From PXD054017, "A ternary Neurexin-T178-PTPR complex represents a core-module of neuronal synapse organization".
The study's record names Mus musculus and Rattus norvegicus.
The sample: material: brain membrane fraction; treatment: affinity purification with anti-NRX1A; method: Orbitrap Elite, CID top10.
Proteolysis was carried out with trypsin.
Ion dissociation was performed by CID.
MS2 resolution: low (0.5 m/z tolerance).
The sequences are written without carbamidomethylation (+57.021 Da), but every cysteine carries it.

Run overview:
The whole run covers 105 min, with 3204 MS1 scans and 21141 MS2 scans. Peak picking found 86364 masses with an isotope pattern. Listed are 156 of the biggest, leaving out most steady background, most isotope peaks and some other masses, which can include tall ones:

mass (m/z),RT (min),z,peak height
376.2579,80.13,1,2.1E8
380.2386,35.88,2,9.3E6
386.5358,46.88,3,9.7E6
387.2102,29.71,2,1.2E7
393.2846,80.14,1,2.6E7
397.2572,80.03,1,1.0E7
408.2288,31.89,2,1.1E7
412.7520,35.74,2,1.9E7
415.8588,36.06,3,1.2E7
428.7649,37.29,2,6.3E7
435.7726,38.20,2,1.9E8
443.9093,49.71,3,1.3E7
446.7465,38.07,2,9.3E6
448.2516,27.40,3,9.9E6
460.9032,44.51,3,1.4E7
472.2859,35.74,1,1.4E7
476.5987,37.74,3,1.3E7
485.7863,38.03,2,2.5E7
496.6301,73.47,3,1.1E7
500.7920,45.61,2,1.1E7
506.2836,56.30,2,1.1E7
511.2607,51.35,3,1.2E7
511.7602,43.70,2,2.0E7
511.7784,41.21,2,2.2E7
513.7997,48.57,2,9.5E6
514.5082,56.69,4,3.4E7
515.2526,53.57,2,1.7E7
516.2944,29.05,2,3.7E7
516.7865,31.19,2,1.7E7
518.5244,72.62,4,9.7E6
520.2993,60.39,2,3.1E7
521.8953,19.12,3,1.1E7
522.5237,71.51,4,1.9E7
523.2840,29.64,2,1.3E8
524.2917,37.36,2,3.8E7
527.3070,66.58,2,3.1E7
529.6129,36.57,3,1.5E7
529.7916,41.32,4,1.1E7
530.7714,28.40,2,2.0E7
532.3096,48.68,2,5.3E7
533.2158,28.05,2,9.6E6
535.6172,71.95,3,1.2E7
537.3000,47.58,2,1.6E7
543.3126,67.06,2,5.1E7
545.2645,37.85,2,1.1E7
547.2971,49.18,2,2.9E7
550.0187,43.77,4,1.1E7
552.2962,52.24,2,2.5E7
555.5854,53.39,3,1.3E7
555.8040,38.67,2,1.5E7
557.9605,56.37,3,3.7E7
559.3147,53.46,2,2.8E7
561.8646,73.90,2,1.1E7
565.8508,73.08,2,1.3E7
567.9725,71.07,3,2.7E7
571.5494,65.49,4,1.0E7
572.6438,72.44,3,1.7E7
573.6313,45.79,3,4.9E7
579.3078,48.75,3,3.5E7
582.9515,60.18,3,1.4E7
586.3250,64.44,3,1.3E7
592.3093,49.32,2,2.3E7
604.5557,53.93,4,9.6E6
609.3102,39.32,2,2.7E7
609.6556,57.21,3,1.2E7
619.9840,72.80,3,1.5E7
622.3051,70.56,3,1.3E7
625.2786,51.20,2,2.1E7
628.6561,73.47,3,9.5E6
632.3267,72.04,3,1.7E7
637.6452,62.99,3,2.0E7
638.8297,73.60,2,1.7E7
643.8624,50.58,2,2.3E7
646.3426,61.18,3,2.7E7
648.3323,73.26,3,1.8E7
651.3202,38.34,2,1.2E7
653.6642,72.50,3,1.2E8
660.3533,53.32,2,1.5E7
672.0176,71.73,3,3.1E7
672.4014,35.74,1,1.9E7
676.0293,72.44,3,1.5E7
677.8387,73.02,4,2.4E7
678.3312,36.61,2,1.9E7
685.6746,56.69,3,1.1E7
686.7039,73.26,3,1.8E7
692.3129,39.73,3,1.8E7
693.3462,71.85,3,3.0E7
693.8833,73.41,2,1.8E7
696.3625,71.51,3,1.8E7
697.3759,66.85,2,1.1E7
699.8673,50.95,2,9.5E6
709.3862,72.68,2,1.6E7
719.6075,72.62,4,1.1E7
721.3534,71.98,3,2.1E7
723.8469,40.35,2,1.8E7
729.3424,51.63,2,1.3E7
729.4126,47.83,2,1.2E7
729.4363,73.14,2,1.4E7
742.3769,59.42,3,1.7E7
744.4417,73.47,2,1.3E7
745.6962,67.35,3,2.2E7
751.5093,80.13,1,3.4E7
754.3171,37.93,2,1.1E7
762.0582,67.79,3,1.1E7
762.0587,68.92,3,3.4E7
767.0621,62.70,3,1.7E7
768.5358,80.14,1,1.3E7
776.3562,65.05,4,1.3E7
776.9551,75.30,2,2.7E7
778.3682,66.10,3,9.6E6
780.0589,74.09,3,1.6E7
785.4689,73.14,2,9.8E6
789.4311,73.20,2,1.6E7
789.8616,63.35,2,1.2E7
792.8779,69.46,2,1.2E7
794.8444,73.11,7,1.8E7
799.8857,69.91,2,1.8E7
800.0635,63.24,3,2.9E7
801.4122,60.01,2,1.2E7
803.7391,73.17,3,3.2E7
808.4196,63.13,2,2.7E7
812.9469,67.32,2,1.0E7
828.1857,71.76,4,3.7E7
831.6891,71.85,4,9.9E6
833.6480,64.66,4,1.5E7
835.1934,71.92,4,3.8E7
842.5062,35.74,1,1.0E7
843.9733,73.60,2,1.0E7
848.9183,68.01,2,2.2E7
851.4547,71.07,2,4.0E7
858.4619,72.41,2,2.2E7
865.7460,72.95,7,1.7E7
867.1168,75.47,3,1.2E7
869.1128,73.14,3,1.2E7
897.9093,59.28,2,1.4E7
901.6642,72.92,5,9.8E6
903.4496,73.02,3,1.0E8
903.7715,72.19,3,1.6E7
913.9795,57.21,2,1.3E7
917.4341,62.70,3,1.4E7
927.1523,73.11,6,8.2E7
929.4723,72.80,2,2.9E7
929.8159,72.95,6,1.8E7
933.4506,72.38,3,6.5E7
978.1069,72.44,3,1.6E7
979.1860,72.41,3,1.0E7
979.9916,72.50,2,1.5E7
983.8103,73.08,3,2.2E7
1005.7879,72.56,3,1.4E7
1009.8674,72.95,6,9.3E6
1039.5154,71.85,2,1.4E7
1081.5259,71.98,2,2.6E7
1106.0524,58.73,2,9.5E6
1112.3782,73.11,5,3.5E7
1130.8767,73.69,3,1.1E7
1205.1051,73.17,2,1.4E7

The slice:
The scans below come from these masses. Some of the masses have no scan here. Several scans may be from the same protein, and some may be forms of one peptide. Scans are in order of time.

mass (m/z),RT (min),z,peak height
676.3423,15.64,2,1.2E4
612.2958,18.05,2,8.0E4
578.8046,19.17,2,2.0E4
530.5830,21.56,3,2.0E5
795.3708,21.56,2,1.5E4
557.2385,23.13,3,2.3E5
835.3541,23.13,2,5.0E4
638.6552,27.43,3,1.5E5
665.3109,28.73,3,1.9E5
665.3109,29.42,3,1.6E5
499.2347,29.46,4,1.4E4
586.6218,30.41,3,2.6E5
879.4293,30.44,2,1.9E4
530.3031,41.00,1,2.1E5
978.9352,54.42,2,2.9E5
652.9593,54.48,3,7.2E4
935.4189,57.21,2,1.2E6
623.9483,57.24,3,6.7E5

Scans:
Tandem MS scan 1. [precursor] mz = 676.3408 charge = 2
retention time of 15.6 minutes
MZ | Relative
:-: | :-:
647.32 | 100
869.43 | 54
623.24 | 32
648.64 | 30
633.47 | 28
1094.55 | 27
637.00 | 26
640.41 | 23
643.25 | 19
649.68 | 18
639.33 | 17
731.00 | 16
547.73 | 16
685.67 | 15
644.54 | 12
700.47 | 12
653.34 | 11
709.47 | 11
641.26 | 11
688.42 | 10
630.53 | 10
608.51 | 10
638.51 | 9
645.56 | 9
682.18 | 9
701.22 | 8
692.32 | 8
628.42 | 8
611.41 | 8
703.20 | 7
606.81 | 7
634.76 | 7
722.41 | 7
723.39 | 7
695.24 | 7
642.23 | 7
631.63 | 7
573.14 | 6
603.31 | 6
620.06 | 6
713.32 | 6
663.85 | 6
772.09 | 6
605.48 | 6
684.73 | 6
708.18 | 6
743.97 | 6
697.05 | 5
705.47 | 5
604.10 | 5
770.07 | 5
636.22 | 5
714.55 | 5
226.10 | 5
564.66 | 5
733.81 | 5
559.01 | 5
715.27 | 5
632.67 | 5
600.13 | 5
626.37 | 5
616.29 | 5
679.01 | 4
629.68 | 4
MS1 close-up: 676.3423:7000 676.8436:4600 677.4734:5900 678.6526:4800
Sequences that fit:
1. KEPQPEPSPSQK, high
Peaks accounted for: {"y10^2": 547.73, "y6-17": 626.37, "y6": 643.25, "b6-17": 692.32, "b6": 709.47, "y8": 869.43, "y10": 1094.55}

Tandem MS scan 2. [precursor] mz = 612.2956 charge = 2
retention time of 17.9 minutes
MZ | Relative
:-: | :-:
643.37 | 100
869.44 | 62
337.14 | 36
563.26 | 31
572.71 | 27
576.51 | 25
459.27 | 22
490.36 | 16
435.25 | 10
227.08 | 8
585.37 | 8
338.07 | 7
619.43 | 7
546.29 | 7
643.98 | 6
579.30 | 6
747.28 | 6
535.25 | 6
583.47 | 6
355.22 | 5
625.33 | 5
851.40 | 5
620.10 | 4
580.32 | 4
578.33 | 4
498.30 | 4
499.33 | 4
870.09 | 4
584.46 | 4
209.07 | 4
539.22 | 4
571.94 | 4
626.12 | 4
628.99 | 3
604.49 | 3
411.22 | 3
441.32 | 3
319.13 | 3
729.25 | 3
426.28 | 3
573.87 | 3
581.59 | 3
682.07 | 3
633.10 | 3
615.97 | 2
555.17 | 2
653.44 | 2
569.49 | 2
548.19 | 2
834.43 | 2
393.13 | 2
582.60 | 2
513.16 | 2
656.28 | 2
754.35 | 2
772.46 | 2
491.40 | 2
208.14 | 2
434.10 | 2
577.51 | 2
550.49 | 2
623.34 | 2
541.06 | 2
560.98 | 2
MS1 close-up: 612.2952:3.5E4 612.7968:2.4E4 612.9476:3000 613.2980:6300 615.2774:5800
Sequences that fit:
1. EPQPEPSPSQK, very high
Peaks accounted for: {"b2-18": 209.07, "b2": 227.08, "b3-18": 337.14, "b3": 355.22, "b4-17 or y8^2": 435.25, "y4-18": 441.32, "y4": 459.27, "y9-18^2": 490.36, "y5": 546.29, "b5-18": 563.26, "y6-18": 625.33, "y6": 643.37, "b7-18": 747.28, "a8": 834.43, "y8-18": 851.40, "y8": 869.44}

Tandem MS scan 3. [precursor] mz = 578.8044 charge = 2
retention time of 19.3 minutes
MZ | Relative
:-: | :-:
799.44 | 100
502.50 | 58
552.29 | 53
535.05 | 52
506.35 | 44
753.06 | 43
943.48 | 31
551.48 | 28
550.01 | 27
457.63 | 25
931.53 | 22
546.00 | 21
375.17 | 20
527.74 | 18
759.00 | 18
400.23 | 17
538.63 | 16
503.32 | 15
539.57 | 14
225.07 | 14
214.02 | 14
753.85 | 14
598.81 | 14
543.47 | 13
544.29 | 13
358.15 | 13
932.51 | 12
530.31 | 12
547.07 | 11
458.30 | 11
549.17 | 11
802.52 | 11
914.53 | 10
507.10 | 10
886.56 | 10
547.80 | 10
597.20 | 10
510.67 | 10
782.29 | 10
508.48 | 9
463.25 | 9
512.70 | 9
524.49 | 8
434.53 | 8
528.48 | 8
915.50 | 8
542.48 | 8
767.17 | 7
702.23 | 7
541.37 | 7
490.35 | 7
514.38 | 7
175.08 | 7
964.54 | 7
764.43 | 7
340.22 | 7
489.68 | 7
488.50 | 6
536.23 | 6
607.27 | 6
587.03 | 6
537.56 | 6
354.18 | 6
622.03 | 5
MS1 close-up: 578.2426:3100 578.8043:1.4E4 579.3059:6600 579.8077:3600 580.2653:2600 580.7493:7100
Sequences that fit:
1. (fo)-GKGSPQAQTVR, moderate
2. GK(fo)GSPQAQTVR, very low
Peaks accounted for (first sequence): {"y1": 175.08, "b2": 214.02, "b4-18": 340.22, "b4": 358.15, "y3": 375.17, "y7^2": 400.23, "y4": 503.32, "y6": 702.23, "b8-18": 764.43, "b8": 782.29, "y7": 799.44, "y8": 886.56, "y9": 943.48, "b10-18": 964.54}

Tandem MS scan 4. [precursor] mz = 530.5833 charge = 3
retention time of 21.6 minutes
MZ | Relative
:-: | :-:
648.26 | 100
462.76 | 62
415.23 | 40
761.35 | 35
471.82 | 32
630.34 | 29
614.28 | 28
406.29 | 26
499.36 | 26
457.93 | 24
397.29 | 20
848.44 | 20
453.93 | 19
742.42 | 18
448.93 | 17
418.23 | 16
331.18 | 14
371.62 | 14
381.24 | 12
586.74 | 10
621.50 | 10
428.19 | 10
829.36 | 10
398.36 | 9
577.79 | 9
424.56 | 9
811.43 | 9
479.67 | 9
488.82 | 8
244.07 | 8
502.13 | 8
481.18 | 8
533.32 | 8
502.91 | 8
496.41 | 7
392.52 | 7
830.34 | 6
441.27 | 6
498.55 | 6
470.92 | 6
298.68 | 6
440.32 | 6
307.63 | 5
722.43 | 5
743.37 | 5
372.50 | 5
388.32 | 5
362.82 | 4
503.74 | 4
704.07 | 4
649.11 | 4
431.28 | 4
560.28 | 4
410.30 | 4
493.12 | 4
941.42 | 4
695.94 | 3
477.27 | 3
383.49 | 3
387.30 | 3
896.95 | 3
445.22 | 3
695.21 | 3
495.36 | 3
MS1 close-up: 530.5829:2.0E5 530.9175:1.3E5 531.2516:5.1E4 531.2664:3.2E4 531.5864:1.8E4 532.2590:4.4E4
Sequences that fit:
1. RSPSADQSLDDSPSK, very high
Peaks accounted for: {"b2": 244.07, "b6^2": 307.63, "y3": 331.18, "b7^2": 371.62, "y7^2": 381.24, "b8-18^2": 406.29, "b4-18": 410.30, "b8^2": 415.23, "y4": 418.23, "y8^2": 424.56, "b4": 428.19, "b9-18^2": 462.76, "b9^2": 471.82, "y9-18^2": 479.67, "b5-18": 481.18, "y9^2": 488.82, "b5": 499.36, "y5": 533.32, "b11-18^2": 577.79, "b11^2": 586.74, "b6": 614.28, "b12-18^2": 621.50, "b12^2 or y6-18": 630.34, "y6": 648.26, "y6 13C": 649.11, "b14^2": 722.43, "b7": 742.42, "y7": 761.35, "b8": 829.36, "y8": 848.44}

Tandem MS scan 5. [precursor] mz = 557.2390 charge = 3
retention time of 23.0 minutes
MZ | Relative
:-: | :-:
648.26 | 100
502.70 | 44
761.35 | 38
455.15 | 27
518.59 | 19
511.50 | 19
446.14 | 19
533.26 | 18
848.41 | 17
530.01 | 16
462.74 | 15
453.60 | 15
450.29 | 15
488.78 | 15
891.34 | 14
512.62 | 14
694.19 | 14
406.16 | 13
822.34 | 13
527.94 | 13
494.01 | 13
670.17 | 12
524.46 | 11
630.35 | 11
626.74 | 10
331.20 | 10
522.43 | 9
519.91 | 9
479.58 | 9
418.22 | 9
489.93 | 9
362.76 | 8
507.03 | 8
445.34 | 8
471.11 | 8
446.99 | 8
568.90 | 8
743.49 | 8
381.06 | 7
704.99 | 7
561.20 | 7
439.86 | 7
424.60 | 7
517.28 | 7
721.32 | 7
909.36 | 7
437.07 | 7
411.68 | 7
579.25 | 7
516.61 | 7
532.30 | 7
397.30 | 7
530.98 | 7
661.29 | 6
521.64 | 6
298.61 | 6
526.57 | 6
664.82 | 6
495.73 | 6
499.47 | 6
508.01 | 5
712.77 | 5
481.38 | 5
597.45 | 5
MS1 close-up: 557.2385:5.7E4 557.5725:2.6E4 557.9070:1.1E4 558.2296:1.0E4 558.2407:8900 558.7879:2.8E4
Compared with scan 4, this peptide measures about 79.97 Da heavier. Shared peaks include scan 4's y3, y4, y5, y6, y7, y8, y8^2 and y9^2. Shifted by that mass, divided by the ion's charge: that scan's b5 to 579.25, b6 to 694.19, b7 to 822.34, b7^2 to 411.68, b8 to 909.36.
Sequences that fit:
1. RS(ph)PSADQSLDDSPSK, high
2. RSPS(ph)ADQSLDDSPSK, very low
Peaks accounted for (first sequence): {"b6-98^2": 298.61, "y3": 331.20, "b7-98^2": 362.76, "b8-98^2": 406.16, "b7^2": 411.68, "y4": 418.22, "y8^2": 424.60, "b8-18^2": 446.14, "b8^2": 455.15, "b9-98^2": 462.74, "y9^2": 488.78, "b9-18^2": 502.70, "y5": 533.26, "b5-18": 561.20, "b5": 579.25, "b11^2": 626.74, "y6": 648.26, "b12^2 or b13-98^2": 670.17, "b6": 694.19, "y7": 761.35, "b7": 822.34, "y8": 848.41, "b8-18": 891.34, "b8": 909.36}

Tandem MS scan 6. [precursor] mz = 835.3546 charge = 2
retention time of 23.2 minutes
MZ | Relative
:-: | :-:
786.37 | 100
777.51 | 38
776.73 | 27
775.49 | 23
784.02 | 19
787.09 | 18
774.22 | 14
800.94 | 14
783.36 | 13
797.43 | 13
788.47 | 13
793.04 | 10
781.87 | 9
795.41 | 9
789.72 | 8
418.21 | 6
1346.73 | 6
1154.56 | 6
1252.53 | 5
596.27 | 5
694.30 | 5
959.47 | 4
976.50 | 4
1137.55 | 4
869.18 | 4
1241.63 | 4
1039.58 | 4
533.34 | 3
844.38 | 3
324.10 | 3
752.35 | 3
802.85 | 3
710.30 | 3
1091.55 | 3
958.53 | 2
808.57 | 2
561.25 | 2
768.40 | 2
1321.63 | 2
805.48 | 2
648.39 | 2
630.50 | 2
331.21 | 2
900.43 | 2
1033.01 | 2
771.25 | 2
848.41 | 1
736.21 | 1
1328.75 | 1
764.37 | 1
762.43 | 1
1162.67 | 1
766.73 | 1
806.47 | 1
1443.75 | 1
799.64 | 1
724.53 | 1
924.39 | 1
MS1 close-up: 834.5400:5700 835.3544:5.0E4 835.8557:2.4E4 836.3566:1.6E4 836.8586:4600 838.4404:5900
Same neutral mass as scan 5, at another charge and at about the same time. Recurring here: scan 5's b6, y3, y4 and y5.
Sequences that fit:
1. RS(ph)PSADQSLDDSPSK, very high
Peaks accounted for: {"b2": 324.10, "y3": 331.21, "y4": 418.21, "y5": 533.34, "b5-18": 561.25, "b6-98": 596.27, "b6": 694.30, "parent-98^2": 786.37, "b9-98": 924.39, "y9-18": 958.53, "y9-17": 959.47, "y9": 976.50, "b10-98": 1039.58, "y10": 1091.55, "b10": 1137.55, "b11-98": 1154.56, "b12-98": 1241.63, "b11": 1252.53, "y13": 1346.73}

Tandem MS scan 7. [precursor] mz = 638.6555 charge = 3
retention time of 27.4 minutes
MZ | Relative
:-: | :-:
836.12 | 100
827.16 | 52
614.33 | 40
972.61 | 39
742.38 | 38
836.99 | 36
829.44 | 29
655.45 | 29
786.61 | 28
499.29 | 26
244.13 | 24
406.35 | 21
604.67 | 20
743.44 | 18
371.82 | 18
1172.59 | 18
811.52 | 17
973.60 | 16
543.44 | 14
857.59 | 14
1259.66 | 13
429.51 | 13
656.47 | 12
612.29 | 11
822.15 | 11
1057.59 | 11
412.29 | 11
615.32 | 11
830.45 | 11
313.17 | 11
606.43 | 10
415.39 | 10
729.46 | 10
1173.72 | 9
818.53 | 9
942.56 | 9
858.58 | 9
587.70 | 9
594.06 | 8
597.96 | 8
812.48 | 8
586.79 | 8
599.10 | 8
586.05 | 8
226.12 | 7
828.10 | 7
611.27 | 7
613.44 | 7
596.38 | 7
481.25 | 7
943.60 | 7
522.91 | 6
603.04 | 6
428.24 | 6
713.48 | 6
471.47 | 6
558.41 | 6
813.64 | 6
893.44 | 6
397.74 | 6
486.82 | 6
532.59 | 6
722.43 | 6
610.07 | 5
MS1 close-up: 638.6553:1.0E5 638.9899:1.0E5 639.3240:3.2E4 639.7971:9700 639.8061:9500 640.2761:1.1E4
Against scan 4, the neutral mass is about 324.22 Da heavier. The peaks in common include scan 4's b4, b5, b6, b8, b8^2 and b14^2. Shifted by that mass, divided by the ion's charge: that scan's y3 to 655.45 (y6 here), y5 to 857.59 (y8 here), y6 to 972.61 (y9 here), y7^2 to 543.44 (y10^2 here).
Sequences that fit:
1. RSPSADQSLDDSPSKVPK, very high
Peaks accounted for: {"b2 or y2": 244.13, "a3": 313.17, "b7^2 or y7^2": 371.82, "b8^2": 415.39, "b4": 428.24, "y8^2": 429.51, "y4": 471.47, "b5-18": 481.25, "y9^2": 486.82, "b5": 499.29, "y10^2": 543.44, "y5": 558.41, "b6-18": 596.38, "b6": 614.33, "b6 13C": 615.32, "y6": 655.45, "y6 13C": 656.47, "b14-18^2": 713.48, "b14^2": 722.43, "b7 or y7": 742.38, "b15^2": 786.61, "b16-18^2 or y16-18^2": 827.16, "b8": 829.44, "b8 13C": 830.45, "y16^2 or b16^2": 836.12, "y8": 857.59, "y8 13C": 858.58, "b9": 942.56, "b9 13C": 943.60, "y9": 972.61, "y9 13C": 973.60, "b10": 1057.59, "b11 or y11": 1172.59, "b12": 1259.66}

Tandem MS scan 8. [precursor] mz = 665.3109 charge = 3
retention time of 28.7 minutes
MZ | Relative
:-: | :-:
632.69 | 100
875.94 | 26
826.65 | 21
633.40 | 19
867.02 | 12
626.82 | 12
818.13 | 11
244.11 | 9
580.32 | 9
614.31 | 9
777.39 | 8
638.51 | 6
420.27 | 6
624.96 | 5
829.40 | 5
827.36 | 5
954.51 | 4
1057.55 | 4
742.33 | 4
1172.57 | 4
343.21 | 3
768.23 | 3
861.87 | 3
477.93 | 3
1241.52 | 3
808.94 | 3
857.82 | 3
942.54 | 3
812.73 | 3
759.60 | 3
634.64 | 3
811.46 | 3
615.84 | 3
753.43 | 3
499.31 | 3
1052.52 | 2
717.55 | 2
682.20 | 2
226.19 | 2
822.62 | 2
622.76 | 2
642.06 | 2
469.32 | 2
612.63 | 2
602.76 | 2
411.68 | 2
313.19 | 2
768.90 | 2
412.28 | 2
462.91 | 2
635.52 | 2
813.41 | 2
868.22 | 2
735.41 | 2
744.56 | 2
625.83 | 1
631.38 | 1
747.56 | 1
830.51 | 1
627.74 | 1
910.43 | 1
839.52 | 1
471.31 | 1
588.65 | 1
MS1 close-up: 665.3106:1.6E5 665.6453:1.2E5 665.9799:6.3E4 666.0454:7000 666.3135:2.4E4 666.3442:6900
Sequences that fit:
1. RSPSADQSLDDSPS(ph)KVPK, low
2. RSPSADQSLDDS(ph)PSKVPK, low
Peaks accounted for (first sequence): {"y2 or b2": 244.11, "y3": 343.21, "y8-98^2": 420.27, "y9-98^2": 477.93, "b5": 499.31, "b6": 614.31, "y11^2": 626.82, "parent-98^3": 632.69, "b7": 742.33, "b14-18^2": 753.43, "b15-98^2": 777.39, "b8-18": 811.46, "b15^2": 826.65, "b8": 829.40, "b8 13C": 830.51, "y8-98": 839.52, "b16-18^2 or y16-18^2": 867.02, "y16^2 or b16^2": 875.94, "b9": 942.54, "y9-98": 954.51, "y9": 1052.52, "b10": 1057.55, "b11": 1172.57, "b12-18": 1241.52}

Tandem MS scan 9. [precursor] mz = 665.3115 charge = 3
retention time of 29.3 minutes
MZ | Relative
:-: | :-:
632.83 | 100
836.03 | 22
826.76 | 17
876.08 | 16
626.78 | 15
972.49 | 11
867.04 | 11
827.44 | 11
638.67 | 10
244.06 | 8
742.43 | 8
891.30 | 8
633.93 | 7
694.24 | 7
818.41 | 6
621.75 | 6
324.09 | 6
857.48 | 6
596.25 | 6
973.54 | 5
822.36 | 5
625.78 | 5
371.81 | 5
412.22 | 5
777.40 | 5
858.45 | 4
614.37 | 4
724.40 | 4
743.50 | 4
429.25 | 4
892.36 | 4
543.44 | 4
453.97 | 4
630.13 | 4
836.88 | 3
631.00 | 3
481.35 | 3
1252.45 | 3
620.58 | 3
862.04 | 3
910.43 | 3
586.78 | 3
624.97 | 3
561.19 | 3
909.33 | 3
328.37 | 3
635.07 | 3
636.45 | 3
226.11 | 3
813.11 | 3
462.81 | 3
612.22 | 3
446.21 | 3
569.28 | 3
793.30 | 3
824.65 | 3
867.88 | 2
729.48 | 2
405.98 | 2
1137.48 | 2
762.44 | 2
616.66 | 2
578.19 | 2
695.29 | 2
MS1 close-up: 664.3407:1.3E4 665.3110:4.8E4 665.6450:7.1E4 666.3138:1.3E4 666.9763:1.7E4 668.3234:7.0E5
Compared with scan 7, this peptide measures about 79.97 Da heavier. Shared peaks include scan 7's y8, y8^2, y9 and y10^2. Moved by the same mass, divided by the ion's charge: scan 7's b6 to 694.24, b8 to 909.33, b10 to 1137.48, b14^2 to 762.44.
Sequences that fit:
1. RS(ph)PSADQSLDDSPSKVPK, very high
Peaks accounted for: {"y2": 244.06, "b2": 324.09, "y8^2": 429.25, "b9-98^2": 462.81, "y10^2": 543.44, "b5-18": 561.19, "b10^2": 569.28, "y11^2": 586.78, "b6-98": 596.25, "b11^2": 626.78, "parent-98^3": 632.83, "b6": 694.24, "b6 13C": 695.29, "y7": 742.43, "y7 13C": 743.50, "b14^2": 762.44, "b15-98^2": 777.40, "b7": 822.36, "y16^2": 836.03, "y8": 857.48, "b16-18^2": 867.04, "b16^2": 876.08, "b8-18": 891.30, "b8": 909.33, "y9": 972.49, "y9 13C": 973.54, "b10": 1137.48, "b11": 1252.45}

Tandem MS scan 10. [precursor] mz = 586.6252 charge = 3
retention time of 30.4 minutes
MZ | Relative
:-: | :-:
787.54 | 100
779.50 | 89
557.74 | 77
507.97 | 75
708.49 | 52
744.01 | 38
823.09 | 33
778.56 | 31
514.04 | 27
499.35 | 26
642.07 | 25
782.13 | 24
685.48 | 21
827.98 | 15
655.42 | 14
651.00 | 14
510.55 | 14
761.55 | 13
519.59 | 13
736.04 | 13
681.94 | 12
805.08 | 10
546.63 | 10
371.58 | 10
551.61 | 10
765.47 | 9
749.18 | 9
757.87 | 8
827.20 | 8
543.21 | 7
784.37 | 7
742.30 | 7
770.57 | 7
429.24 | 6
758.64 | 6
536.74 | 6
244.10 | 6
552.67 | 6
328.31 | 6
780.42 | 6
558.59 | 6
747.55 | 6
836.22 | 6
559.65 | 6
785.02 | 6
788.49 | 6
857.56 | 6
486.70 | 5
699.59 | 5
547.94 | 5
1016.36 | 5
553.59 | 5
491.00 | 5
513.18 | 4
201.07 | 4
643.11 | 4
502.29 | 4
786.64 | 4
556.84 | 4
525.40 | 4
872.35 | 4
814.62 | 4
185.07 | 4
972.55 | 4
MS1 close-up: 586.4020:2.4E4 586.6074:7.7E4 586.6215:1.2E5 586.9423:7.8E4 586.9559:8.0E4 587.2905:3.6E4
Relative to scan 7, the neutral mass is about 156.09 Da lighter. The peaks in common include that scan's y6, y8, y8^2, y9 and y9^2.
Sequences that fit:
1. SPSADQSLDDSPSKVPK, high
Peaks accounted for: {"b2": 185.07, "y8^2": 429.24, "y9^2": 486.70, "y16^3": 557.74, "y12-18^2": 642.07, "y12^2": 651.00, "y6": 655.42, "y13^2 or b14^2": 708.49, "y14^2": 744.01, "b15^2": 757.87, "y15-18^2": 778.56, "y15^2": 787.54, "y8": 857.56, "y9": 972.55, "b10": 1016.36}

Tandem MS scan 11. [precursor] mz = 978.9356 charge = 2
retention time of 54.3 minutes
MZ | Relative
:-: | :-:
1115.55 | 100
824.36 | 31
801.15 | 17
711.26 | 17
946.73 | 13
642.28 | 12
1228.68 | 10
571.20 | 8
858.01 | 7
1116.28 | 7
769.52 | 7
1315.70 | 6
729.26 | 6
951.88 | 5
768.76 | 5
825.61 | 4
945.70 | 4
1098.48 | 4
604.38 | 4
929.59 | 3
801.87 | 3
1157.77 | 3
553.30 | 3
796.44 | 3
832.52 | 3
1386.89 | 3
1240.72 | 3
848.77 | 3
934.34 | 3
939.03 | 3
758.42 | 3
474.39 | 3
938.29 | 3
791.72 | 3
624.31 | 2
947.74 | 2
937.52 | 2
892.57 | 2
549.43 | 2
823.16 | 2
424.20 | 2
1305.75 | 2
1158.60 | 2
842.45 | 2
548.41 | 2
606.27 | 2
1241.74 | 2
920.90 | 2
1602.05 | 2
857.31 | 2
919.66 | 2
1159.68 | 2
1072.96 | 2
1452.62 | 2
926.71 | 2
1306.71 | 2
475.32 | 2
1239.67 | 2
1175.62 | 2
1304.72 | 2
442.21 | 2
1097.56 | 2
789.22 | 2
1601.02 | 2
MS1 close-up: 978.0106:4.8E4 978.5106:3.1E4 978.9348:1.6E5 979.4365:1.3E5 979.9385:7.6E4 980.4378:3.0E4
Sequences that fit:
1. (pyro)-QNSEEASLPGEDIVEDNK, very high
Peaks accounted for: {"b4-18": 424.20, "b4": 442.21, "b5-18": 553.30, "b5": 571.20, "y5": 604.38, "b6-18": 624.31, "b6": 642.28, "b7-18": 711.26, "b7": 729.26, "y14^2": 758.42, "b8-18": 824.36, "y7": 832.52, "b8": 842.45, "y10-17": 1098.48, "y10": 1115.55, "y11": 1228.68, "y12": 1315.70, "b14": 1452.62}

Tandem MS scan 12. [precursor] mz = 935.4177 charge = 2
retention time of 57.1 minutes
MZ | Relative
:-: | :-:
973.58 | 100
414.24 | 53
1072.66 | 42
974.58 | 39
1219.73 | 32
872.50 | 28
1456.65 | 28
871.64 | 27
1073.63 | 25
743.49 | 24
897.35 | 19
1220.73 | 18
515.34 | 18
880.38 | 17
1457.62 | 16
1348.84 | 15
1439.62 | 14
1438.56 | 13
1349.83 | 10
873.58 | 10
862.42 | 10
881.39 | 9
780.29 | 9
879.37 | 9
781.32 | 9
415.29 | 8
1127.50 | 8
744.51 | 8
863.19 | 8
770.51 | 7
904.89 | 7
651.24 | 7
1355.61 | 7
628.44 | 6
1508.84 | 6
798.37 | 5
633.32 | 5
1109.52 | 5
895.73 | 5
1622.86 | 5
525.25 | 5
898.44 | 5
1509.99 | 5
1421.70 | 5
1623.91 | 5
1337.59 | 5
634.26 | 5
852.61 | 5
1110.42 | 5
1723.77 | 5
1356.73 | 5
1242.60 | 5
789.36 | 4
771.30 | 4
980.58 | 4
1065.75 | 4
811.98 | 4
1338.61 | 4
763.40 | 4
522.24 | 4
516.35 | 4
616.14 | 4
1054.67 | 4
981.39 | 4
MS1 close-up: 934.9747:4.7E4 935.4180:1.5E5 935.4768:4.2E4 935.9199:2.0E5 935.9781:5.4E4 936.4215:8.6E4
Sequences that fit:
1. SCNCEFVTEDLTPGLK, very high
Peaks accounted for: {"y4": 414.24, "y4 13C": 415.29, "y5": 515.34, "y5 13C": 516.35, "b4": 522.24, "y6": 628.44, "b5-18": 633.32, "b5": 651.24, "y7": 743.49, "y7 13C": 744.51, "b6-18": 780.29, "b6": 798.37, "y14^2": 811.98, "y8": 872.50, "y8 13C": 873.58, "b7-18": 879.37, "b7-17": 880.38, "b7-17 13C": 881.39, "b7": 897.35, "b7 13C": 898.44, "y9": 973.58, "y9 13C": 974.58, "y10-18": 1054.67, "y10": 1072.66, "y10 13C": 1073.63, "b9-18": 1109.52, "b9": 1127.50, "y11": 1219.73, "y11 13C": 1220.73, "b10": 1242.60, "b11-18": 1337.59, "y12": 1348.84, "y12 13C": 1349.83, "b11": 1355.61, "b11 13C": 1356.73, "b12-18": 1438.56, "b12-17": 1439.62, "b12": 1456.65, "b12 13C": 1457.62, "y13": 1508.84, "y13 13C": 1509.99, "y14": 1622.86, "y14 13C": 1623.91, "b15": 1723.77}

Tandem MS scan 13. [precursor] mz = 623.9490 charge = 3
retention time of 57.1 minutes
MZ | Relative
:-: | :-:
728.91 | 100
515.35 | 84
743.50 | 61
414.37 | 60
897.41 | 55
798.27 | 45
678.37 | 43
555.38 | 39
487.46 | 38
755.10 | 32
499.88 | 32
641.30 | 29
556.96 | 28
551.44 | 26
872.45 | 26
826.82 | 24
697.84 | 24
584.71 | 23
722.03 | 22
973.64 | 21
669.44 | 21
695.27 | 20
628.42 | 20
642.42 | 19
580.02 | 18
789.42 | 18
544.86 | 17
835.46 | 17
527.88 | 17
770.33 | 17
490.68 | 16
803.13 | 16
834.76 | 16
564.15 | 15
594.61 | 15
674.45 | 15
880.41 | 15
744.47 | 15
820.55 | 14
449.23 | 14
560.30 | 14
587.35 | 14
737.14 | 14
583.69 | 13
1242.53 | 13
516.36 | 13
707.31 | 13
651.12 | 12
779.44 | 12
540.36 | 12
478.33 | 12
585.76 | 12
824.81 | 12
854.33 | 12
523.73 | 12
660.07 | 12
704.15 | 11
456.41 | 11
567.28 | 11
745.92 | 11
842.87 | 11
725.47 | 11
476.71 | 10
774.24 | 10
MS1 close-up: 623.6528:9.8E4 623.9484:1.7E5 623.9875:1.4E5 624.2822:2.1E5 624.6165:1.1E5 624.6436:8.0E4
Same neutral mass as scan 12, at another charge and at about the same time. Recurring here: that scan's b7, b10, y4, y5, y6, y7, y8 and y9.
Sequences that fit:
1. SCNCEFVTEDLTPGLK, very high
Peaks accounted for: {"y4": 414.37, "y9^2": 487.46, "b8^2": 499.88, "y5": 515.35, "y5 13C": 516.36, "b9-18^2": 555.38, "y6": 628.42, "b11-18^2": 669.44, "b11^2": 678.37, "y7-18": 725.47, "b12^2": 728.91, "y7": 743.50, "y7 13C": 744.47, "y13^2": 755.10, "a6": 770.33, "b6": 798.27, "y8": 872.45, "b7": 897.41, "y9": 973.64, "b10": 1242.53}

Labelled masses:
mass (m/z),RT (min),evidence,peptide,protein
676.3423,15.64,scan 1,KEPQPEPSPSQK,Kcnq2
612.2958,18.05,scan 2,EPQPEPSPSQK,Kcnq2
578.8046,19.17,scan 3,(fo)-GKGSPQAQTVR (site uncertain),Kcnq2
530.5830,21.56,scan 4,RSPSADQSLDDSPSK,Kcnq2
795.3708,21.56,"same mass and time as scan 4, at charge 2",RSPSADQSLDDSPSK,Kcnq2
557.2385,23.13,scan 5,RS(ph)PSADQSLDDSPSK (site uncertain),Kcnq2
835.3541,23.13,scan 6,RS(ph)PSADQSLDDSPSK,Kcnq2
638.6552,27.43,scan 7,RSPSADQSLDDSPSKVPK,Kcnq2
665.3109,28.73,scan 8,RSPSADQSLDDSPS(ph)KVPK (site uncertain),Kcnq2
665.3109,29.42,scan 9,RS(ph)PSADQSLDDSPSKVPK,Kcnq2
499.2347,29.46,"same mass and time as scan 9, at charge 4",RS(ph)PSADQSLDDSPSKVPK,Kcnq2
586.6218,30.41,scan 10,SPSADQSLDDSPSKVPK,Kcnq2
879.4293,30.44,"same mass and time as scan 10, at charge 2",SPSADQSLDDSPSKVPK,Kcnq2
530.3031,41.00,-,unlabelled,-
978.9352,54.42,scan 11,(pyro)-QNSEEASLPGEDIVEDNK,Kcnq2
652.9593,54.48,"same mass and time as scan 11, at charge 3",(pyro)-QNSEEASLPGEDIVEDNK,Kcnq2
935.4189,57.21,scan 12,SCNCEFVTEDLTPGLK,Kcnq2
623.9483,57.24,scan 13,SCNCEFVTEDLTPGLK,Kcnq2

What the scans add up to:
- Scans 1, 2, 3, 4, 5, 6, 7, 8, 9, 10, 11, 12 and 13: 8 peptides of Potassium voltage-gated channel subfamily KQT member 2 (Kcnq2, Q9Z351). These scans cover residues 397-408, 426-454 and 477-510 of its 759 residues.